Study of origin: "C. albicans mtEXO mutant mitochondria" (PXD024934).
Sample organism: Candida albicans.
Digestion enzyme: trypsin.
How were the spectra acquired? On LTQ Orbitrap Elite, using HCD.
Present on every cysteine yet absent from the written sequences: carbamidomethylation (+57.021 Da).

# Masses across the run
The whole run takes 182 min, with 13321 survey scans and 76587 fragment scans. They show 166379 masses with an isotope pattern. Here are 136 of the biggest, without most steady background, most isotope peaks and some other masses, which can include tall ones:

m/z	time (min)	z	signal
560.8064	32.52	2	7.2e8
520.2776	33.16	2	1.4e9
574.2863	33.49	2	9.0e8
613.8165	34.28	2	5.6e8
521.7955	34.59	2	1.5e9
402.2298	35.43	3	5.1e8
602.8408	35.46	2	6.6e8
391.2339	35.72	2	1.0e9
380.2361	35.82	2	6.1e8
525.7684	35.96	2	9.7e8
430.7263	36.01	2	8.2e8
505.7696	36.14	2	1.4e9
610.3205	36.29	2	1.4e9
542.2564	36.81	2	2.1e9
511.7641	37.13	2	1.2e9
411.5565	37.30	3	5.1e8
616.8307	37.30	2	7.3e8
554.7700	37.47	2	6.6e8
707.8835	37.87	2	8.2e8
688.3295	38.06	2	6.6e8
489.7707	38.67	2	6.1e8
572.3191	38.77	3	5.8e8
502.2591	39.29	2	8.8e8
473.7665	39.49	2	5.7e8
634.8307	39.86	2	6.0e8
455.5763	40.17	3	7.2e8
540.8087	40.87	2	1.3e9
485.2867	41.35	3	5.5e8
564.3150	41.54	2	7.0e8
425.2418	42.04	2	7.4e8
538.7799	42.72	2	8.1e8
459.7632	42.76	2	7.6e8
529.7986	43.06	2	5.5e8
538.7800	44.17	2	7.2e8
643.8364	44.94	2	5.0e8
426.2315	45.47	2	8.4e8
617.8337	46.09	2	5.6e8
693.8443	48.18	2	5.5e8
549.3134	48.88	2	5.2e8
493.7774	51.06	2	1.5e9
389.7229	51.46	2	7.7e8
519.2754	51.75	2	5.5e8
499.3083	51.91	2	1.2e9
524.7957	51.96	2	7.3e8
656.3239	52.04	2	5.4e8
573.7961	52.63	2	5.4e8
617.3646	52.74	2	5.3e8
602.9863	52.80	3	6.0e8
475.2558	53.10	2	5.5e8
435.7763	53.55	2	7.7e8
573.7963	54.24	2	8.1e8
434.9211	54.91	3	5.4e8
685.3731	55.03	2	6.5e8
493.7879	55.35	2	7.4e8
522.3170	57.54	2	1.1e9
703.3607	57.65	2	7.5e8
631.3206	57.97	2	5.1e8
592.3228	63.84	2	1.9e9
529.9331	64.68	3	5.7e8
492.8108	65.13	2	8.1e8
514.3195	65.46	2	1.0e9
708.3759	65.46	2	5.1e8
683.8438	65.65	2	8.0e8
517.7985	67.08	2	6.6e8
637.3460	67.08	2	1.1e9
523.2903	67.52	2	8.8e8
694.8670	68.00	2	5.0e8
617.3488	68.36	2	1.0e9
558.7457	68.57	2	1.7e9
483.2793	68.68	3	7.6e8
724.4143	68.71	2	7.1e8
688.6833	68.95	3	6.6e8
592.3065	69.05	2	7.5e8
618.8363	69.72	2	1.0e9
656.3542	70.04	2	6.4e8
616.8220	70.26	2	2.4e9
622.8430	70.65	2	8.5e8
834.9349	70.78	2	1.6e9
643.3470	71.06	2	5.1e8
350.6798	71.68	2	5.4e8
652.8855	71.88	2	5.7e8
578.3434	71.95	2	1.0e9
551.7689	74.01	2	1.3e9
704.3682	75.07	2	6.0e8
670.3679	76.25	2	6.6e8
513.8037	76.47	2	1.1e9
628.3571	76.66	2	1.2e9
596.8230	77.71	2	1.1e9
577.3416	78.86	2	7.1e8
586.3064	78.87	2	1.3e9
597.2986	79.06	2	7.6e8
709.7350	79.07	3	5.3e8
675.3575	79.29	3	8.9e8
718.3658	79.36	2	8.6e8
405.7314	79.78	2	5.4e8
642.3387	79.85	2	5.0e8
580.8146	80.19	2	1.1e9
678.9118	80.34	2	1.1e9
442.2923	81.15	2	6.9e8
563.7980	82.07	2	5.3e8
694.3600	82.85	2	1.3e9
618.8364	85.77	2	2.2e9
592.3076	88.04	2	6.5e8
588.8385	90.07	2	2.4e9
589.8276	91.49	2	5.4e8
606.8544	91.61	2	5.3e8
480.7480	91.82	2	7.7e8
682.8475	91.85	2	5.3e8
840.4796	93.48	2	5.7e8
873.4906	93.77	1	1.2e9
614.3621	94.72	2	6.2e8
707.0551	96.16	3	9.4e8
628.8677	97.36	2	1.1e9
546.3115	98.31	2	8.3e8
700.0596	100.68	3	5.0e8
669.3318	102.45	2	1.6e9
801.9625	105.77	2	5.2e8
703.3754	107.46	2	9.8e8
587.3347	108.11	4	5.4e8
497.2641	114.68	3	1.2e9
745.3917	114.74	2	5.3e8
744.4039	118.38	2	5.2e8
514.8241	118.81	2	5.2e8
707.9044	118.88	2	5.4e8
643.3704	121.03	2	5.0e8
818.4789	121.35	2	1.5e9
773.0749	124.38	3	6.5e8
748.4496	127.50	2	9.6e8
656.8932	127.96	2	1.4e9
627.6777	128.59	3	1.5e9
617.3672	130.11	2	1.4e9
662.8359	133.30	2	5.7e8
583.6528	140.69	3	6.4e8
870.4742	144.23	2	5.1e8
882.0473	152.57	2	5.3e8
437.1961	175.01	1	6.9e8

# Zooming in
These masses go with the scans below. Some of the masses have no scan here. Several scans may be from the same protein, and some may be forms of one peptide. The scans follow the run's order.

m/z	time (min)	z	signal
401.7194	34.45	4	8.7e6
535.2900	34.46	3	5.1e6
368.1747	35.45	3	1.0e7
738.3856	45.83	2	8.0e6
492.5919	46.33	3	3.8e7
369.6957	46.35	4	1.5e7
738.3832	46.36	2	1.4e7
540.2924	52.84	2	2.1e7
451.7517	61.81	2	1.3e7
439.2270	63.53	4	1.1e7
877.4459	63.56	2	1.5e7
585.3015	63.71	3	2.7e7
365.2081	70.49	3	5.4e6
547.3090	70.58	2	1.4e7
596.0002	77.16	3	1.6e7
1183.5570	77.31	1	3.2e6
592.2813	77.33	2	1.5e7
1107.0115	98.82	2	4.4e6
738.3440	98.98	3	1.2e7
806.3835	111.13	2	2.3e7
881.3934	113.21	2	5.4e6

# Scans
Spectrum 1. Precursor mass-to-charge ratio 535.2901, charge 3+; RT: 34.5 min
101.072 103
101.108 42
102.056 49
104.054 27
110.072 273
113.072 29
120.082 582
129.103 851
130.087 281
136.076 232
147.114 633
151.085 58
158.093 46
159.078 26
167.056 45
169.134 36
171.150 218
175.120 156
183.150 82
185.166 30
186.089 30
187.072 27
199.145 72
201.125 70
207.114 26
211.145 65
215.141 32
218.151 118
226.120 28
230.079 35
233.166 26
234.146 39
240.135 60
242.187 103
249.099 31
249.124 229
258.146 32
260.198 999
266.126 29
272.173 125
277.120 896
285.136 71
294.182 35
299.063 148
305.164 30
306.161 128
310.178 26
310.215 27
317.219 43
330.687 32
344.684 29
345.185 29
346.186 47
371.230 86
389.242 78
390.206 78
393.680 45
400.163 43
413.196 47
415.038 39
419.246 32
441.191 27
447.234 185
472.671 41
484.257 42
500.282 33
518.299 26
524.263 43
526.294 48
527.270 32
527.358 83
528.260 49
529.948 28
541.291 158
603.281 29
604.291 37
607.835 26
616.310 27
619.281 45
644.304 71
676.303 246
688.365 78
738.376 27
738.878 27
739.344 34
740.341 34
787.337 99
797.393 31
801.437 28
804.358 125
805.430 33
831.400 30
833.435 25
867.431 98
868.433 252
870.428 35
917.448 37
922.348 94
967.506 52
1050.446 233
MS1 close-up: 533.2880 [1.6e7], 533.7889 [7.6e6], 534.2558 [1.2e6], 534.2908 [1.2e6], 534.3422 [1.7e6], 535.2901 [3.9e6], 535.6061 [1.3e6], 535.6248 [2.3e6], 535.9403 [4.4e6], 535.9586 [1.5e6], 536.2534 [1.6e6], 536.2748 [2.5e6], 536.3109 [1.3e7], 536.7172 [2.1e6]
Peak annotations: 101.11 [a1]; 102.06 [imm E]; 110.07 [imm H]; 120.08 [imm F]; 129.10 [y1-H2O]; 130.09 [y1-NH3]; 136.08 [imm Y]; 147.11 [y1]; 201.13 [y2-NH3]; 218.15 [y2]; 226.12 [b2-H2O]; 310.22 [PIV internal]; 317.22 [y3]; 400.16 [DFH internal]; 527.36 [y5]; 528.26 [b4]
Proposed peptides:
#1 KDFHYEEKPIVAK [99%]

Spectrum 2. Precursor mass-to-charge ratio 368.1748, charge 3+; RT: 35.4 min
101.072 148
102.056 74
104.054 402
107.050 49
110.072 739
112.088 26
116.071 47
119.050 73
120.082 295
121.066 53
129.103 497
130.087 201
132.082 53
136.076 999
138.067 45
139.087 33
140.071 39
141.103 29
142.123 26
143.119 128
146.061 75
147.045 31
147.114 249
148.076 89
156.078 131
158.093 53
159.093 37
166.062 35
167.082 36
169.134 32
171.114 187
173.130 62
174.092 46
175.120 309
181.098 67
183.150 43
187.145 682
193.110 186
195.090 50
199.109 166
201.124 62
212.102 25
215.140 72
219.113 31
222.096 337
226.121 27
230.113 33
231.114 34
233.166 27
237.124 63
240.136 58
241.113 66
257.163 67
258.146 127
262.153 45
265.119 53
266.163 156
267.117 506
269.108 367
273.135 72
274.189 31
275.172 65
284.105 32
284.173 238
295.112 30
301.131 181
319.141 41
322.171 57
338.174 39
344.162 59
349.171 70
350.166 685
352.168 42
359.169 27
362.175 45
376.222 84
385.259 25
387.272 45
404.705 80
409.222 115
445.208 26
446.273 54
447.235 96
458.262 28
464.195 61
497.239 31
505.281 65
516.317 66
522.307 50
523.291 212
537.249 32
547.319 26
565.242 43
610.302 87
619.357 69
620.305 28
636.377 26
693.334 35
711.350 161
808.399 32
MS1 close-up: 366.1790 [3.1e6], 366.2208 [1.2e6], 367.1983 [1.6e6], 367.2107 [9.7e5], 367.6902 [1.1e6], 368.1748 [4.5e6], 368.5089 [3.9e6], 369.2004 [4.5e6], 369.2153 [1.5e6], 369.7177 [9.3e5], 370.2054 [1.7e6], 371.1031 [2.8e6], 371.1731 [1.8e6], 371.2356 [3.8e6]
Peak annotations: 104.05 [imm M]; 110.07 [imm H]; 129.10 [y1-H2O]; 130.09 [y1-NH3]; 136.08 [imm Y]; 147.11 [y1]; 266.16 [y2-H2O]; 267.12 [a2]; 284.17 [y2]; 295.11 [b2]; 362.18 [prec-H2O(3+)]; 404.71 [y6(2+)]; 447.24 [y3]; 464.20 [YYH internal]; 565.24 [TYYH internal]; 610.30 [y4]; 693.33 [y5-H2O]; 711.35 [y5]; 808.40 [y6]
Proposed peptides:
#1 MYPTYYHK [99%]

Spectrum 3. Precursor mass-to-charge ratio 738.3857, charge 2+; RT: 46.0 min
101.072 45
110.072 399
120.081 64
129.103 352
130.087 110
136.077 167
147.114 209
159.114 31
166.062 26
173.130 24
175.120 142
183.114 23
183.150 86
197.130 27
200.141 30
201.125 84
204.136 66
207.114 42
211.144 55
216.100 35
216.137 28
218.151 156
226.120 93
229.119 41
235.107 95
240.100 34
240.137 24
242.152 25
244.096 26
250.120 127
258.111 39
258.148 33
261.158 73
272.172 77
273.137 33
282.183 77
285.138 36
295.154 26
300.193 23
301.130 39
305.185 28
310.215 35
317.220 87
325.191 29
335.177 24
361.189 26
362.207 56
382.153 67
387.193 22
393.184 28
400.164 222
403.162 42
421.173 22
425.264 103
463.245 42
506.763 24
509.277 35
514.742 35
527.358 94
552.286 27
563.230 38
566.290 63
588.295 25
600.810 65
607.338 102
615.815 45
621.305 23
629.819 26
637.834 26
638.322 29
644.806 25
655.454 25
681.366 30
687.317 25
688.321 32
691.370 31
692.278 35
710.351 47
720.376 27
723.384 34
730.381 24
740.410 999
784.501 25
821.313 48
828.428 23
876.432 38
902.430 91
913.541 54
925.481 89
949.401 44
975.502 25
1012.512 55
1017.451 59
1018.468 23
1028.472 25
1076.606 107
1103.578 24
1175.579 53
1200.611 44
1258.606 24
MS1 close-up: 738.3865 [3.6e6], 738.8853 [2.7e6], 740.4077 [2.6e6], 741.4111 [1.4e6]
Against scan 1, the neutral mass is about 128.09 Da lighter. The peaks in common include that scan's y1, y2, y3 and y5. Moved by the same mass: scan 1's b4 to 400.16 (b3 here).
Peak annotations: 110.07 [imm H]; 120.08 [imm F]; 129.10 [y1-H2O]; 130.09 [y1-NH3]; 136.08 [imm Y]; 147.11 [y1]; 200.14 [y2-H2O]; 201.13 [y2-NH3]; 218.15 [y2]; 235.11 [a2]; 300.19 [y3-NH3]; 310.22 [PIV internal]; 317.22 [y3]; 382.15 [b3-H2O]; 387.19 [EEK internal]; 400.16 [b3]; 527.36 [y5]; 563.23 [b4]; 607.34 [y10(2+)]; 621.31 [b10-NH3(2+)]; 629.82 [b10(2+)]; 655.45 [y6]; 692.28 [b5]; 784.50 [y7]; 821.31 [b6]; 913.54 [y8]; 949.40 [b7]; 1076.61 [y9]; 1258.61 [b10]
Proposed peptides:
#1 DFHYEEKPIVAK [99%]

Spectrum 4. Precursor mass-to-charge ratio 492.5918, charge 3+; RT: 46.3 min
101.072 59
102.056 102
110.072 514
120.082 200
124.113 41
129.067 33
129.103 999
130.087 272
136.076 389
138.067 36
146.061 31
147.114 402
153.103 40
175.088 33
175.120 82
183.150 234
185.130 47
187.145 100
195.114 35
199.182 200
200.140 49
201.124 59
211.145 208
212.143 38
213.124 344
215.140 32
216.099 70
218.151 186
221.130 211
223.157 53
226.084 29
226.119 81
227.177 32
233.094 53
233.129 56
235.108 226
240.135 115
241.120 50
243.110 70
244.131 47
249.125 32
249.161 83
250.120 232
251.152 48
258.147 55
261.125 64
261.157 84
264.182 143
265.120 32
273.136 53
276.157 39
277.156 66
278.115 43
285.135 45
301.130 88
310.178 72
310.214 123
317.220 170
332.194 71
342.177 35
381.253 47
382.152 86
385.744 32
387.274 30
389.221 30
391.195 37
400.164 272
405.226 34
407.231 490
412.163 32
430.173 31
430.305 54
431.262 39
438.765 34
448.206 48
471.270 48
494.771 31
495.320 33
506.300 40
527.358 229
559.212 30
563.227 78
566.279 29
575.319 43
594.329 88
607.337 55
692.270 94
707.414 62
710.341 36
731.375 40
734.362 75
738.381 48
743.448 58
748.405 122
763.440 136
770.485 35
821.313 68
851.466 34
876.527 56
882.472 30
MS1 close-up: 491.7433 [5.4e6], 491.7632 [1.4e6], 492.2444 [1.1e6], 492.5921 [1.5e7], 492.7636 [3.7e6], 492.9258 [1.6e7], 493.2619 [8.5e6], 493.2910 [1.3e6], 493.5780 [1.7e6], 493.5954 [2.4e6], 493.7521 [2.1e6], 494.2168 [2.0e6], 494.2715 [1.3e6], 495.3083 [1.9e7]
The same neutral mass as scan 3, at another charge and at about the same time. Shared peaks include that scan's b4, b5, b6, y1, y2, y3, y5 and y10(2+).
Peak annotations: 102.06 [imm E]; 110.07 [imm H]; 120.08 [imm F]; 129.10 [y1-H2O]; 130.09 [y1-NH3]; 136.08 [imm Y]; 147.11 [y1]; 200.14 [y2-H2O]; 201.12 [y2-NH3]; 218.15 [y2]; 235.11 [a2]; 264.18 [y5(2+)]; 310.21 [PIV internal]; 317.22 [y3]; 381.25 [PIVA internal]; 382.15 [b3-H2O]; 400.16 [b3]; 405.23 [y10(3+)]; 412.16 [HYE-H2O internal]; 430.17 [HYE internal]; 430.31 [y4]; 527.36 [y5]; 563.23 [b4]; 607.34 [y10(2+)]; 692.27 [b5]; 738.38 [prec(2+)]; 821.31 [b6]
Proposed peptides:
#1 DFHYEEKPIVAK [99%]
Likely co-fragmented peptide: NYLYVANK/2 at m/z 492.76, with 261.16 [y2]; 278.12 [b2]; 332.19 [y3]; 431.26 [y4]; 594.33 [y5]; 707.41 [y6]

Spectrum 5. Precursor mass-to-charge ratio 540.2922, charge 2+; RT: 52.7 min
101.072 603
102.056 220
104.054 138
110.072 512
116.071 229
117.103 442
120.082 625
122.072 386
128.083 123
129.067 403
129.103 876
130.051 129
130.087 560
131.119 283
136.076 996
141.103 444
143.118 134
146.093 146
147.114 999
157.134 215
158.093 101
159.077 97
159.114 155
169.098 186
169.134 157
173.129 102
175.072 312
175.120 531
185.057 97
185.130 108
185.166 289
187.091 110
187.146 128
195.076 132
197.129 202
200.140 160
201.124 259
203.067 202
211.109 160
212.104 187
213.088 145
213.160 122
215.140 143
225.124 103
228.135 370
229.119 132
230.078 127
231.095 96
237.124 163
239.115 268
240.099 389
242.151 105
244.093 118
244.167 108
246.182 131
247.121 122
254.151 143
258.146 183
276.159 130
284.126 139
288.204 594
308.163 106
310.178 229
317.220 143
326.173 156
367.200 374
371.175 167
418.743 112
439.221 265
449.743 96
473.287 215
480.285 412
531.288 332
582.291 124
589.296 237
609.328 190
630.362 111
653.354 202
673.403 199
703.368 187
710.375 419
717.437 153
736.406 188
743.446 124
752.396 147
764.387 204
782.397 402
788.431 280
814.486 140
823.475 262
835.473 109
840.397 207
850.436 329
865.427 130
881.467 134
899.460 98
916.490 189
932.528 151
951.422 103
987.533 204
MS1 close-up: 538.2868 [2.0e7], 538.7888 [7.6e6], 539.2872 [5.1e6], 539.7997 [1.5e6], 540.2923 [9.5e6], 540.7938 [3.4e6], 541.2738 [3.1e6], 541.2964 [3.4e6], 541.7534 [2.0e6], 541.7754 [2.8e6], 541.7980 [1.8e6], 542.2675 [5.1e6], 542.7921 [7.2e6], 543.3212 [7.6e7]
Peak annotations: 101.07 [a1]; 102.06 [imm E]; 129.10 [y1-H2O]; 130.09 [y1-NH3]; 136.08 [imm Y]; 147.11 [y1]; 239.12 [b2-H2O]; 240.10 [b2-NH3]; 310.18 [y2]; 367.20 [y3]; 480.29 [y4]; 531.29 [prec-H2O(2+)]; 582.29 [b5-H2O]; 609.33 [y5]; 710.38 [y6]; 752.40 [b7-H2O]
Proposed peptides:
#1 QQLTELGYK [99%]

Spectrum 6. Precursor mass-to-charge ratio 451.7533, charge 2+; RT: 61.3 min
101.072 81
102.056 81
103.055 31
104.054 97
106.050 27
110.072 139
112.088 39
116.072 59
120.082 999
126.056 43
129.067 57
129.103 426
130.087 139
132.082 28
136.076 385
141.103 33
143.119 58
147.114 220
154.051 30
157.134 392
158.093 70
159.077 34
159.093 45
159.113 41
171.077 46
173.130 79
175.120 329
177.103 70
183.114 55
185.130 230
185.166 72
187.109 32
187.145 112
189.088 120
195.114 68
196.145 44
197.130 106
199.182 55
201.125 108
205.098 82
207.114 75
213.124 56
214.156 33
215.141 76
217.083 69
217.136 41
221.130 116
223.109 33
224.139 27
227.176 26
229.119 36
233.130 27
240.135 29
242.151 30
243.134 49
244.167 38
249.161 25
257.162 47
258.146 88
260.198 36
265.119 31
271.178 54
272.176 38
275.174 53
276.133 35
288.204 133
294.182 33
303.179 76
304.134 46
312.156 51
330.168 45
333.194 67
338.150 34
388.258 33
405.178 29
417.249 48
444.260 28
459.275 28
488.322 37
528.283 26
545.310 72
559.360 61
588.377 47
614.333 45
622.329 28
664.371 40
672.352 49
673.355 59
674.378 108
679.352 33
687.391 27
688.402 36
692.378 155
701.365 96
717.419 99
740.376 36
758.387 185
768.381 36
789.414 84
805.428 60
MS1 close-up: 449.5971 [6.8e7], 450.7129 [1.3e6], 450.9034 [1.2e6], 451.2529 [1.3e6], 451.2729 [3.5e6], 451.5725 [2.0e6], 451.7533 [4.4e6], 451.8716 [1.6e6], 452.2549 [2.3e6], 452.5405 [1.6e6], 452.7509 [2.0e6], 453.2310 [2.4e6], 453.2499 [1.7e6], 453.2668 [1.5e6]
Peak annotations: 112.09 [imm R-NH3]; 158.09 [y1-NH3]; 175.12 [y1]; 201.13 [a2]; 229.12 [b2]; 271.18 [y2-NH3]; 288.20 [y2]; 488.32 [y4]; 559.36 [y5]; 789.41 [y7]
Proposed peptides:
#1 LDDASLLR [85%]

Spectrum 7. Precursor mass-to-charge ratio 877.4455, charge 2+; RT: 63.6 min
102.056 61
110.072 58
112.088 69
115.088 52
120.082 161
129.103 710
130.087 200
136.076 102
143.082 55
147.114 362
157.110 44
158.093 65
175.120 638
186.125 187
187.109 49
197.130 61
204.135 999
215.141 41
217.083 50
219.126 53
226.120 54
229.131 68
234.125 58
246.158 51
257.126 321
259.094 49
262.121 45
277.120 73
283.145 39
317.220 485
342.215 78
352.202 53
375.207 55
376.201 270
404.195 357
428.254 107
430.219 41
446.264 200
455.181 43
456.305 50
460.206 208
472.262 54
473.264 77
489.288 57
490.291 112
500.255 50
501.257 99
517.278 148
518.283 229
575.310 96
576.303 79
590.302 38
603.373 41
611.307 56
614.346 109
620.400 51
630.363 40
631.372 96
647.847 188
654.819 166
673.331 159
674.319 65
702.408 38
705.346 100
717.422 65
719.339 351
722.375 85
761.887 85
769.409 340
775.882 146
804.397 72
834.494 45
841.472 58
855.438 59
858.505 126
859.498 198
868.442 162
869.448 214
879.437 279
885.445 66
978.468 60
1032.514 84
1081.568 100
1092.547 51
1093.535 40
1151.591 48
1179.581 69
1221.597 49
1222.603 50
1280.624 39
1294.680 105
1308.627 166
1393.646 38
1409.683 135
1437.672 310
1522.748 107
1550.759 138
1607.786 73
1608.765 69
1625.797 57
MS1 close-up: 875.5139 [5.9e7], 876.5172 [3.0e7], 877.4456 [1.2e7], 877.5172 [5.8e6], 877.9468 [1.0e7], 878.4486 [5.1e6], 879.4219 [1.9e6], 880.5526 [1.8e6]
Peak annotations: 102.06 [imm E]; 112.09 [imm R-NH3]; 120.08 [imm F]; 129.10 [y1-H2O]; 130.09 [y1-NH3]; 136.08 [imm Y]; 147.11 [y1]; 186.13 [y2-H2O]; 187.11 [y2-NH3]; 197.13 [PV internal]; 204.14 [y2]; 217.08 [b2]; 259.09 [EE internal]; 277.12 [FE internal]; 317.22 [y3]; 428.25 [y4-H2O]; 446.26 [y4]; 460.21 [b4]; 575.31 [y5]; 590.30 [b10(2+)]; 647.85 [y11(2+)]; 654.82 [b11(2+)]; 673.33 [b6]; 705.35 [y6-NH3]; 719.34 [b12(2+)]; 722.38 [y6]; 769.41 [y13(2+)]; 775.88 [b13(2+)]; 804.40 [b14(2+)]; 868.44 [prec-H2O(2+)]; 869.45 [b8]; 885.45 [y7]; 1032.51 [b9]; 1081.57 [y9]; 1151.59 [a10]; 1179.58 [b10]; 1294.68 [y11]; 1308.63 [b11]; 1409.68 [a12]; 1437.67 [b12]; 1550.76 [b13]; 1607.79 [b14]
Proposed peptides:
#1 TDKDGRPVYFEELGK [99%]

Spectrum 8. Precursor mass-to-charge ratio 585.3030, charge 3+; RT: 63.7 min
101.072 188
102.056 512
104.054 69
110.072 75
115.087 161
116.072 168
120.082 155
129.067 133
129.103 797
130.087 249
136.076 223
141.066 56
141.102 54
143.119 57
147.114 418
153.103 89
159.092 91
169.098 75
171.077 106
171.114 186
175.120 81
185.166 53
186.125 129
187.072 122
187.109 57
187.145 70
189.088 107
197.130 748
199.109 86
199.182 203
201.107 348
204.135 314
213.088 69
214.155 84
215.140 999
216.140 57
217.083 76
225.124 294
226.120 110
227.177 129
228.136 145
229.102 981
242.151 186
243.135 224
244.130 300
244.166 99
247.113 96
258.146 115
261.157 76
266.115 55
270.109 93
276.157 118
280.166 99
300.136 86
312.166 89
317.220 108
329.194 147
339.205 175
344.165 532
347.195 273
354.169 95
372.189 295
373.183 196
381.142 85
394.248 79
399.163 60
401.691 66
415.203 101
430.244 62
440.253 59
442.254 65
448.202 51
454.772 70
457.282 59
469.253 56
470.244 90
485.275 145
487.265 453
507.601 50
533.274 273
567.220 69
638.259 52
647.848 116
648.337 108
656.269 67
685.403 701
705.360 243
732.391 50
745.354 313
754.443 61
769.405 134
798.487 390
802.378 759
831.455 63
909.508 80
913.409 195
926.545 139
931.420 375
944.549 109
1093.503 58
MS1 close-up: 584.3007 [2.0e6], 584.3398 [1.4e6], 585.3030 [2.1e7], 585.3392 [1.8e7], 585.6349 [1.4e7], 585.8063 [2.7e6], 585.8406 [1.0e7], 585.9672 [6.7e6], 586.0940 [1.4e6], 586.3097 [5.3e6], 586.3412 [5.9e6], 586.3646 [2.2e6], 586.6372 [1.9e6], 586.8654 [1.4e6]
The same neutral mass as scan 7, in a different charge state and at about the same time. Shared peaks include that scan's b2, y1, y2, y3, y11(2+) and y13(2+).
Peak annotations: 102.06 [imm E]; 120.08 [imm F]; 129.10 [y1-H2O]; 130.09 [y1-NH3]; 136.08 [imm Y]; 147.11 [y1]; 186.13 [y2-H2O]; 187.11 [y2-NH3]; 189.09 [a2]; 204.14 [y2]; 217.08 [b2]; 317.22 [y3]; 647.85 [y11(2+)]; 705.36 [y12(2+)]; 769.41 [y13(2+)]
Proposed peptides:
#1 TDKDGRPVYFEELGK [90%]
Likely co-fragmented peptide: SGVQIVVGTPGR/2 at m/z 585.34, with 175.12 [y1]; 244.13 [b3]; 329.19 [y3]; 372.19 [b4]; 430.24 [y4]; 485.28 [b5]; 487.27 [y5]; 685.40 [y7]; 798.49 [y8]; 926.55 [y9]

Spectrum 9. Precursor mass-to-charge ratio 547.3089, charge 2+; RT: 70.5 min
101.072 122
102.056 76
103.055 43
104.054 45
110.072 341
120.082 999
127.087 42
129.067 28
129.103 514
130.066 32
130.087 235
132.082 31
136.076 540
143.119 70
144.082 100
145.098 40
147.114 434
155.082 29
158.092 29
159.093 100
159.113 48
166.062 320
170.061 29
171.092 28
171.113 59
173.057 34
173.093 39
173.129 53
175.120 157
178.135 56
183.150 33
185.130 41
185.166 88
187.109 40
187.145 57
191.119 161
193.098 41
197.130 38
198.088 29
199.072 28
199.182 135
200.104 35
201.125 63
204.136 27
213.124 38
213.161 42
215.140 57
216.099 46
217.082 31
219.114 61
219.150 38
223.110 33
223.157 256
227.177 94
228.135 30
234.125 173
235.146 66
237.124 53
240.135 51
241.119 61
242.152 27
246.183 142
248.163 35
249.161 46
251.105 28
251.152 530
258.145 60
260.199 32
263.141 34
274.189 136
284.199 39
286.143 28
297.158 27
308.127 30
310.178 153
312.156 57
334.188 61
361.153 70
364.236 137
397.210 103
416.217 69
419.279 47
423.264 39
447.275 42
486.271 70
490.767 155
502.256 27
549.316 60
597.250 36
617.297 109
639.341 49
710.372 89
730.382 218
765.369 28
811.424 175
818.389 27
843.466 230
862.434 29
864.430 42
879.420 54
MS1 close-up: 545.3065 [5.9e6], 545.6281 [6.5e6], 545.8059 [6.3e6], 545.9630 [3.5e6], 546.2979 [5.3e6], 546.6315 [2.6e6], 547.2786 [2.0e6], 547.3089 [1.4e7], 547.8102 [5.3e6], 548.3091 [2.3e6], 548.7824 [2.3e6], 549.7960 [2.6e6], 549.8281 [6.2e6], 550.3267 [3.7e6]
Peak annotations: 110.07 [imm H]; 129.10 [y1-H2O]; 130.09 [y1-NH3]; 136.08 [imm Y]; 147.11 [y1]; 223.16 [a2]; 251.15 [b2]; 284.20 [ILG internal]; 308.13 [GYS internal]; 310.18 [y2]; 364.24 [b3]; 397.21 [y3]; 490.77 [y8(2+)]; 617.30 [y5]; 730.38 [y6]; 843.47 [y7]
Proposed peptides:
#1 IHILGYSYK [99%]

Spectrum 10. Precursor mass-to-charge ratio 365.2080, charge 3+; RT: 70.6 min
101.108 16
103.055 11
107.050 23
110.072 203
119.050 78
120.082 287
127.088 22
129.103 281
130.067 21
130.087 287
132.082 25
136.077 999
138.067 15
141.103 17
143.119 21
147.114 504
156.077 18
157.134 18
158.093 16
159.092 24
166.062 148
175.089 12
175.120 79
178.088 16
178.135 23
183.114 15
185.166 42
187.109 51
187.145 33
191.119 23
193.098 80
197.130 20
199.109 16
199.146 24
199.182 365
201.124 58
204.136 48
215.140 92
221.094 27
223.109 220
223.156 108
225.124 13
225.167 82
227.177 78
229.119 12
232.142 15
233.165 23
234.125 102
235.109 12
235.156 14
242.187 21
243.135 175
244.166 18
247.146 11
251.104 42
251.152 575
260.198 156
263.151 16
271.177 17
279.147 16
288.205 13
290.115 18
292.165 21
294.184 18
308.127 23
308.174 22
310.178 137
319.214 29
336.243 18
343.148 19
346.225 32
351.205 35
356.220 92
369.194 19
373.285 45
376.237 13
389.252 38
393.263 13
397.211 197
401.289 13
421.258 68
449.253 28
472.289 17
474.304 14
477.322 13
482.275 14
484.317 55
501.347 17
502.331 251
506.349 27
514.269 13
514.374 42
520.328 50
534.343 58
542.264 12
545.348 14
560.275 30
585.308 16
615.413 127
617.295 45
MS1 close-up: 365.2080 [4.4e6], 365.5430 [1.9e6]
Same neutral mass as scan 9, in a different charge state and at about the same time. Recurring here: scan 9's b2, y1, y2, y3 and y5.
Peak annotations: 101.11 [imm K]; 110.07 [imm H]; 129.10 [y1-H2O]; 130.09 [y1-NH3]; 136.08 [imm Y]; 147.11 [y1]; 193.10 [GY-CO internal]; 199.11 [y3(2+)]; 199.18 [IL-CO internal]; 221.09 [GY internal]; 223.11 [YS-CO internal]; 223.16 [a2]; 227.18 [IL internal]; 251.10 [YS internal]; 251.15 [b2]; 290.12 [GYS-H2O internal]; 292.17 [y2-H2O]; 308.13 [GYS internal]; 310.18 [y2]; 336.24 [a3]; 346.23 [b3-H2O]; 397.21 [y3]; 421.26 [HILG internal]; 477.32 [b4]; 506.35 [a5]; 534.34 [b5]; 542.26 [y4-H2O]; 560.28 [y4]; 617.30 [y5]
Proposed peptides:
#1 IHILGYSYK [99%]

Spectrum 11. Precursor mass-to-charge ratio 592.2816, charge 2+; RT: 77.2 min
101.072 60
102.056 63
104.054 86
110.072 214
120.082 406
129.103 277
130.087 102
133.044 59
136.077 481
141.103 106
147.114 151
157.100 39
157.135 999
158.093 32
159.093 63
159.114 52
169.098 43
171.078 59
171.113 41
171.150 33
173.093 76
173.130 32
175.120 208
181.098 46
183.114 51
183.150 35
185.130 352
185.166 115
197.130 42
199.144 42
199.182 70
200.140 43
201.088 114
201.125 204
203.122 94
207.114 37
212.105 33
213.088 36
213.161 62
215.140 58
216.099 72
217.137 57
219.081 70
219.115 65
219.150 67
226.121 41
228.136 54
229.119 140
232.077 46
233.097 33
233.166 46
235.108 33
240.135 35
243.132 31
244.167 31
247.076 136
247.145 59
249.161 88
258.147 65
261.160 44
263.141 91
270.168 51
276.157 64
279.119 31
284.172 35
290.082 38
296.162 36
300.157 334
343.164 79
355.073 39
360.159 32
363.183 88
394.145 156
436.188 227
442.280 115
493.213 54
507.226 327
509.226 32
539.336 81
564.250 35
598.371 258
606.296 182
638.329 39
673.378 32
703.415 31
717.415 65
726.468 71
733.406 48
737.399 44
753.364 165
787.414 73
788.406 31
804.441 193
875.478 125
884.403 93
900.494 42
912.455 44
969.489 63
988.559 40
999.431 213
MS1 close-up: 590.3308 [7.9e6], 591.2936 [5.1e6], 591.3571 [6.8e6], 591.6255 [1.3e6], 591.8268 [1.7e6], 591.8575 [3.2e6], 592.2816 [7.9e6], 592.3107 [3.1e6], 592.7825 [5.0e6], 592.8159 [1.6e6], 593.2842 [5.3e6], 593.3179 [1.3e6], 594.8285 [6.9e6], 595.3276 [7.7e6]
Peak annotations: 102.06 [imm E]; 104.05 [imm M]; 120.08 [imm F]; 129.10 [y1-H2O]; 130.09 [y1-NH3]; 133.04 [imm C(cam)]; 147.11 [y1]; 157.14 [a2]; 185.13 [b2]; 258.15 [y2-H2O]; 276.16 [y2]; 300.16 [b3]; 360.16 [IDM internal]; 394.15 [DMF internal]; 436.19 [y3]; 493.21 [DMFV internal]; 507.23 [y4]; 606.30 [y5]; 753.36 [y6]; 884.40 [y7]; 999.43 [y8]
Proposed peptides:
#1 AIDMFVACEK [99%]

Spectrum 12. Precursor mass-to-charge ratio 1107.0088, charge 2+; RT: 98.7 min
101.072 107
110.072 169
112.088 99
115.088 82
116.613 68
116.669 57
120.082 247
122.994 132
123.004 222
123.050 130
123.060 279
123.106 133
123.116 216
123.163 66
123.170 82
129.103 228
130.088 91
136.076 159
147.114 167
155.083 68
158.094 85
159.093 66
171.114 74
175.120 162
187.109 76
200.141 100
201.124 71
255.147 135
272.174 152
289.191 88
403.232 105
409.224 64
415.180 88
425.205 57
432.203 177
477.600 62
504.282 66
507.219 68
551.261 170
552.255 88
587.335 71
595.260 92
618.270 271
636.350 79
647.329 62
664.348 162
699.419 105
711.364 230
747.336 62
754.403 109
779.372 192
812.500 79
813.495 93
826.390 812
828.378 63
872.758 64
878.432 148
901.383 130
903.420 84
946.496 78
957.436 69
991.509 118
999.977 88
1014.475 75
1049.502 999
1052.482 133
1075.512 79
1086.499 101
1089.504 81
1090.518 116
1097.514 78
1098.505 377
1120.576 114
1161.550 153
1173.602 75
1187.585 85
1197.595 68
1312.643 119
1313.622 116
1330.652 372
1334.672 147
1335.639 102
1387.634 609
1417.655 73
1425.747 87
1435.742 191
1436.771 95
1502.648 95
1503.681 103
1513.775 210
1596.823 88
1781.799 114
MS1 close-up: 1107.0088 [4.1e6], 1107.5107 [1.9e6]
Peak annotations: 112.09 [imm R-NH3]; 120.08 [imm F]; 155.08 [GP internal]; 158.09 [y1-NH3]; 159.09 [imm W]; 171.11 [IG internal]; 175.12 [y1]; 187.11 [a2]; 255.15 [y2-NH3]; 272.17 [y2]; 415.18 [y3-NH3]; 432.20 [y3]; 618.27 [y5]; 711.36 [b6]; 826.39 [b7]; 901.38 [y8]; 999.98 [y17(2+)]; 1014.48 [y9]; 1049.50 [y18(2+)]; 1052.48 [b9]; 1098.51 [prec-NH3(2+)]; 1161.55 [y10]; 1312.64 [b11]; 1387.63 [y12]; 1502.65 [y13]; 1781.80 [b16]
Proposed peptides:
#1 DVGPWRDPEFIGPEGECPR [99%]

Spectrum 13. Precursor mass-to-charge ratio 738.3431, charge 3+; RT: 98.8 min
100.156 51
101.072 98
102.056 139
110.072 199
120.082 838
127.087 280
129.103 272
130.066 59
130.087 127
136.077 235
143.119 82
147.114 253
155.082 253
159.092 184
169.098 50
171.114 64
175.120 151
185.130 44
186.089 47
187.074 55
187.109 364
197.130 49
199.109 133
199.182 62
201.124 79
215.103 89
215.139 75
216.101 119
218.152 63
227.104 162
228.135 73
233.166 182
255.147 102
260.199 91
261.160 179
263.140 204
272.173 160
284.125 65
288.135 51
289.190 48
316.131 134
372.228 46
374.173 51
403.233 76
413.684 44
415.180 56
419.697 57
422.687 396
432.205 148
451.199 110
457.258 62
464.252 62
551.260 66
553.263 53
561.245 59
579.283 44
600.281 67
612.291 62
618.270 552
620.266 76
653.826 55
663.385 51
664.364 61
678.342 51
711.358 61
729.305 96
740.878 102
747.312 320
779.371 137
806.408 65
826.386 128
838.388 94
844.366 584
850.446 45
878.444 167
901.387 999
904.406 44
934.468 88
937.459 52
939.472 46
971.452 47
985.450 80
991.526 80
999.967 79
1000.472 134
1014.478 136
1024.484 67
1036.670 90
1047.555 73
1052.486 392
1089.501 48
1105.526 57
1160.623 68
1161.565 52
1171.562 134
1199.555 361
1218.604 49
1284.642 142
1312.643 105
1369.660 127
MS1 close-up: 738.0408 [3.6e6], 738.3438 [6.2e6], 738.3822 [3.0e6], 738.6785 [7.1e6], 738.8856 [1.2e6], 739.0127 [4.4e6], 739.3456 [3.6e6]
The same neutral mass as scan 12, in a different charge state and at about the same time. Recurring here: that scan's b11, y1, y2, y3, y5, y8, y9 and y17(2+).
Peak annotations: 102.06 [imm E]; 120.08 [imm F]; 127.09 [GP-CO internal]; 143.12 [IG-CO internal]; 155.08 [GP internal]; 159.09 [imm W]; 171.11 [IG internal]; 175.12 [y1]; 187.07 [EG internal]; 187.11 [a2]; 199.11 [PE-CO internal]; 215.10 [b2]; 227.10 [PE internal]; 233.17 [FI-CO internal]; 255.15 [y2-NH3]; 261.16 [FI internal]; 272.17 [y2]; 284.13 [GPE internal]; 374.17 [PEF internal]; 413.68 [y7-H2O(2+)]; 415.18 [y3-NH3]; 422.69 [y7(2+)]; 432.21 [y3]; 451.20 [y8(2+)]; 561.25 [y4]; 600.28 [b10(2+)]; 618.27 [y5]; 711.36 [b6]; 729.31 [y6-H2O]; 747.31 [y6]; 826.39 [b7]; 844.37 [y7]; 901.39 [y8]; 971.45 [y16(2+)]; 999.97 [y17(2+)]; 1000.47 [y17(2+) isotope]; 1014.48 [y9]; 1024.48 [a9]; 1052.49 [b9]; 1171.56 [a10]; 1199.56 [b10]; 1284.64 [a11]; 1312.64 [b11]; 1369.66 [b12]
Proposed peptides:
#1 DVGPWRDPEFIGPEGECPR [99%]

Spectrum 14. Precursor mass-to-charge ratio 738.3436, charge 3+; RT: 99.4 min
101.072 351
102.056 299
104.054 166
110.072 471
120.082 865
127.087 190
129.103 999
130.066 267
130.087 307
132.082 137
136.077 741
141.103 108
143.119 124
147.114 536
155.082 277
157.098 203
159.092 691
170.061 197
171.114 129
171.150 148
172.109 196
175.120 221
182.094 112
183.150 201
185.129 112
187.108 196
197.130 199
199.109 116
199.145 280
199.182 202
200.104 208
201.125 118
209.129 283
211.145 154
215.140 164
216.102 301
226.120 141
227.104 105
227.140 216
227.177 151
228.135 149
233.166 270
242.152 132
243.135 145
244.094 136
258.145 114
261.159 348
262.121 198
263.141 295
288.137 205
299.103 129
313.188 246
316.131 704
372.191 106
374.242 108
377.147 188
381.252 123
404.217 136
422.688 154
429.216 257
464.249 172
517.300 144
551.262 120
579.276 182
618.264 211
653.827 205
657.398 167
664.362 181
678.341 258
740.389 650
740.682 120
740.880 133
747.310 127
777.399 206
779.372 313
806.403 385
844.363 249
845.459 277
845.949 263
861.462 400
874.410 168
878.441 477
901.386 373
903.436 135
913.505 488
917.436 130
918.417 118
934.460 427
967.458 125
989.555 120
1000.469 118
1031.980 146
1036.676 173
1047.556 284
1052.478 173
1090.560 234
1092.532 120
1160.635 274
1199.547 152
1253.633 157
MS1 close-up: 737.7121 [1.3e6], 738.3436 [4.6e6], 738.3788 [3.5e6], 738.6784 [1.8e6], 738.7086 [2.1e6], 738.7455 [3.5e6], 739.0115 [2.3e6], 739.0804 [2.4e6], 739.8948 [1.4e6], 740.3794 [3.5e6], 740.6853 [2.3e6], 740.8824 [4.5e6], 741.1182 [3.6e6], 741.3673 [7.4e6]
The same precursor as scan 13. Recurring here: that scan's b9, b10, y1, y5, y6, y7, y7(2+) and y8.
Peak annotations: 102.06 [imm E]; 120.08 [imm F]; 159.09 [imm W]; 175.12 [y1]; 187.11 [a2]; 422.69 [y7(2+)]; 618.26 [y5]; 747.31 [y6]; 844.36 [y7]; 901.39 [y8]; 1052.48 [b9]; 1199.55 [b10]
Proposed peptides:
#1 DVGPWRDPEFIGPEGECPR [90%]
Likely co-fragmented peptide: WELLQQVDTSTR/2 at m/z 738.38, with 316.13 [b2]; 429.22 [b3]; 464.25 [y4]; 579.28 [y5]; 678.34 [y6]; 806.40 [y7]; 934.46 [y8]; 1160.64 [y10]

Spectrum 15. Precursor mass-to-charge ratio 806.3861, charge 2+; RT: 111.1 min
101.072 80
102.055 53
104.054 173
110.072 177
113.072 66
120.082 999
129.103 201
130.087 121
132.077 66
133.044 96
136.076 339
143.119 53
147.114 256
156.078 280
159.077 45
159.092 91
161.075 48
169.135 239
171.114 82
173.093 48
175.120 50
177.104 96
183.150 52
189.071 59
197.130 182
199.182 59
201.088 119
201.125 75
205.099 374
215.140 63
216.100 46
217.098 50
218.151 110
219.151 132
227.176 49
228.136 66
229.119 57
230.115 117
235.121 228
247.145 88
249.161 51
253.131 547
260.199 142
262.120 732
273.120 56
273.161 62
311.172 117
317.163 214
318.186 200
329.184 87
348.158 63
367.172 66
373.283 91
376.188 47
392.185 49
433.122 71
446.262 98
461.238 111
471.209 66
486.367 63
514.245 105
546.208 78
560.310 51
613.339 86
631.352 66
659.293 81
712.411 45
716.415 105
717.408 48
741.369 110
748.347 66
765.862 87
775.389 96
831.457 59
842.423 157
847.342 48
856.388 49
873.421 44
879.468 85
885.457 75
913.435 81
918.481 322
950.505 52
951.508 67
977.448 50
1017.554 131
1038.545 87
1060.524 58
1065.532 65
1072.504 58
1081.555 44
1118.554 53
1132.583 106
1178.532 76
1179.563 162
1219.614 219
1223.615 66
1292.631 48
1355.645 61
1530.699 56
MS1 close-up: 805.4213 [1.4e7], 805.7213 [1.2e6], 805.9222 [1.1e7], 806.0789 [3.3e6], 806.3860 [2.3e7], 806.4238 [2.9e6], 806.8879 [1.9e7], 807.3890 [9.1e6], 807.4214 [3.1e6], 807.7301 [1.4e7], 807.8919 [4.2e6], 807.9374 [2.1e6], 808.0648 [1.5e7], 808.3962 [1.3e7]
Peak annotations: 104.05 [imm M]; 120.08 [imm F]; 129.10 [y1-H2O]; 130.09 [y1-NH3]; 147.11 [y1]; 177.10 [a2]; 205.10 [b2]; 260.20 [y2]; 262.12 [b3]; 373.28 [y3]; 433.12 [SDDD internal]; 486.37 [y4]; 831.46 [y7]; 918.48 [y8]; 1017.55 [y9]; 1132.58 [y10]; 1219.61 [y11]
Proposed peptides:
#1 FGGMSDVSDDDLLLK [99%]
Likely co-fragmented peptide: FGLLNDAYNGVVEAK/2 at m/z 805.42, with 218.15 [y2]; 318.19 [b3]; 446.26 [y4]; 879.47 [y8]; 950.51 [y9]; 1065.53 [y10]

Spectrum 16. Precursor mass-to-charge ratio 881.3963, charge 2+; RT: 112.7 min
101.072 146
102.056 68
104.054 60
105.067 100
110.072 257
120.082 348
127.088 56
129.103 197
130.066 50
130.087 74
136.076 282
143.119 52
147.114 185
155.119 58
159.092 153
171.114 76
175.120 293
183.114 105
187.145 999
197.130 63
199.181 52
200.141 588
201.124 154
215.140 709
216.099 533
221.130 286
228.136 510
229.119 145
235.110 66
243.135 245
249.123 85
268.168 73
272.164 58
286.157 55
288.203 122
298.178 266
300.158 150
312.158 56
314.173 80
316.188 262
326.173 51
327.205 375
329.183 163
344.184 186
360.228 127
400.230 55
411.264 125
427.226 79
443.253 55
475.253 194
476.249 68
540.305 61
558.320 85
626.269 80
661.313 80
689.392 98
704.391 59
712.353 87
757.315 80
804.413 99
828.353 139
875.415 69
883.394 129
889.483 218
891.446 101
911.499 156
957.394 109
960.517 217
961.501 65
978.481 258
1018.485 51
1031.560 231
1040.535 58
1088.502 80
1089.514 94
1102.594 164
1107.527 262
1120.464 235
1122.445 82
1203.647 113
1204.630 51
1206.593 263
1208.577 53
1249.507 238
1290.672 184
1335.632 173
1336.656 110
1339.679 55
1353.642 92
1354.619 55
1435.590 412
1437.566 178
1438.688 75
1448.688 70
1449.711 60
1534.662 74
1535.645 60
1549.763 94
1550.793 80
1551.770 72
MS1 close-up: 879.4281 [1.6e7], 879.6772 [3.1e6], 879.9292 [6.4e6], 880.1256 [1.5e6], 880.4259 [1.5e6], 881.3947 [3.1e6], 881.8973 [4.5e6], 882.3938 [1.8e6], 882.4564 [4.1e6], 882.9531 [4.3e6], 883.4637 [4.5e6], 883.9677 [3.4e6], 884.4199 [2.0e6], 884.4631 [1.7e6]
Peak annotations: 101.07 [imm Q]; 102.06 [imm E]; 104.05 [imm M]; 136.08 [imm Y]; 159.09 [imm W]; 175.12 [y1]; 200.14 [a2]; 228.14 [b2]; 327.21 [b3]; 626.27 [y4]; 757.32 [y5]; 828.35 [y6]; 957.39 [y7]; 1120.46 [y8]; 1249.51 [y9]; 1435.59 [y10]; 1534.66 [y11]
Proposed peptides:
#1 NLVWEYEAMCQYR [99%]

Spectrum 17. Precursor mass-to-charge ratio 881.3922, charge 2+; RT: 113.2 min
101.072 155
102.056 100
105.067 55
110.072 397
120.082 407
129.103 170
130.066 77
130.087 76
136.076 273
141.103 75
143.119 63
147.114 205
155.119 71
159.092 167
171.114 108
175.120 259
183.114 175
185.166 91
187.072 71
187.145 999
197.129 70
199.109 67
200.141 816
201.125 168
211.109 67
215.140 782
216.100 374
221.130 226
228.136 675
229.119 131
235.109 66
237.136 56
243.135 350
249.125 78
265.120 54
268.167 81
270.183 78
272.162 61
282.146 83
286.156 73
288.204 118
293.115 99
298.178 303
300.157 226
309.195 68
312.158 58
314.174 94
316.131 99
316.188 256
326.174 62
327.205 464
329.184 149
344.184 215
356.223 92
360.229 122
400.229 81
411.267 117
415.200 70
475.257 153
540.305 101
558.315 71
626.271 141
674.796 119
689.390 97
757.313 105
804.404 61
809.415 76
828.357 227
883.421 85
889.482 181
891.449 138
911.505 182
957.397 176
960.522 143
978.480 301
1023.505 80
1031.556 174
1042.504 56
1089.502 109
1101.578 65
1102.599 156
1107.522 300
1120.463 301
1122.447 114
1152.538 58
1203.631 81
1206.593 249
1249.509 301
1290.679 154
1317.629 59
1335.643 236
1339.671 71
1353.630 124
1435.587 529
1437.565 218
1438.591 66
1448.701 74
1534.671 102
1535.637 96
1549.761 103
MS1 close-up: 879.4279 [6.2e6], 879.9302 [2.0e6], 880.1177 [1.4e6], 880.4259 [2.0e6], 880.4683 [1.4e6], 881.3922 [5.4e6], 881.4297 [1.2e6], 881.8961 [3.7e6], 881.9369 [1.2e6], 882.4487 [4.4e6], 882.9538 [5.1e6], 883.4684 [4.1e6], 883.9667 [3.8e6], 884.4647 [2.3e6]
Same precursor as scan 16. Recurring here: that scan's y1, y4, y5, y6, y7, y8, y9 and y10.
Peak annotations: 101.07 [imm Q]; 102.06 [imm E]; 136.08 [imm Y]; 159.09 [imm W]; 175.12 [y1]; 200.14 [a2]; 211.11 [b2-NH3]; 228.14 [b2]; 309.20 [b3-H2O]; 327.21 [b3]; 415.20 [VWE internal]; 626.27 [y4]; 757.31 [y5]; 828.36 [y6]; 957.40 [y7]; 1120.46 [y8]; 1249.51 [y9]; 1435.59 [y10]
Proposed peptides:
#1 NLVWEYEAMCQYR [99%]

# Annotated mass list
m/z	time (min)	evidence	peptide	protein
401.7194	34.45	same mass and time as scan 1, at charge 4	KDFHYEEKPIVAK	SEC14
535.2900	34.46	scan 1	KDFHYEEKPIVAK	SEC14
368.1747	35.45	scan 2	MYPTYYHK	SEC14
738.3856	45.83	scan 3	DFHYEEKPIVAK	SEC14
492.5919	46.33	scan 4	DFHYEEKPIVAK	SEC14
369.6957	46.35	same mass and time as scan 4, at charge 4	DFHYEEKPIVAK	SEC14
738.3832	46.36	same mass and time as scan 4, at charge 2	DFHYEEKPIVAK	SEC14
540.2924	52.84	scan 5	QQLTELGYK	SEC14
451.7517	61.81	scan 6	LDDASLLR	SEC14
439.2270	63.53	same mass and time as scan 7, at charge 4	TDKDGRPVYFEELGK	SEC14
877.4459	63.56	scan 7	TDKDGRPVYFEELGK	SEC14
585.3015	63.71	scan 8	TDKDGRPVYFEELGK	SEC14
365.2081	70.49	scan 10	IHILGYSYK	SEC14
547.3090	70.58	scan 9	IHILGYSYK	SEC14
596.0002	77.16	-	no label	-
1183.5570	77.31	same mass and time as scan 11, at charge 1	AIDMFVACEK	SEC14
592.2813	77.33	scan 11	AIDMFVACEK	SEC14
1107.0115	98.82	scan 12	DVGPWRDPEFIGPEGECPR	SEC14
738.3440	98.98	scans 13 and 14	DVGPWRDPEFIGPEGECPR	SEC14
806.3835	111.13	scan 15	FGGMSDVSDDDLLLK	SEC14
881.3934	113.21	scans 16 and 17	NLVWEYEAMCQYR	SEC14

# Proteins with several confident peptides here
- Scans 1, 2, 3, 4, 5, 6, 7, 8, 9, 10, 11, 12, 13, 14, 15, 16 and 17: 11 peptides of SEC14 cytosolic factor (SEC14, P46250). These scans cover residues 42-50, 53-60, 72-81, 93-128, 146-158, 240-248 and 264-297 of its 301 residues.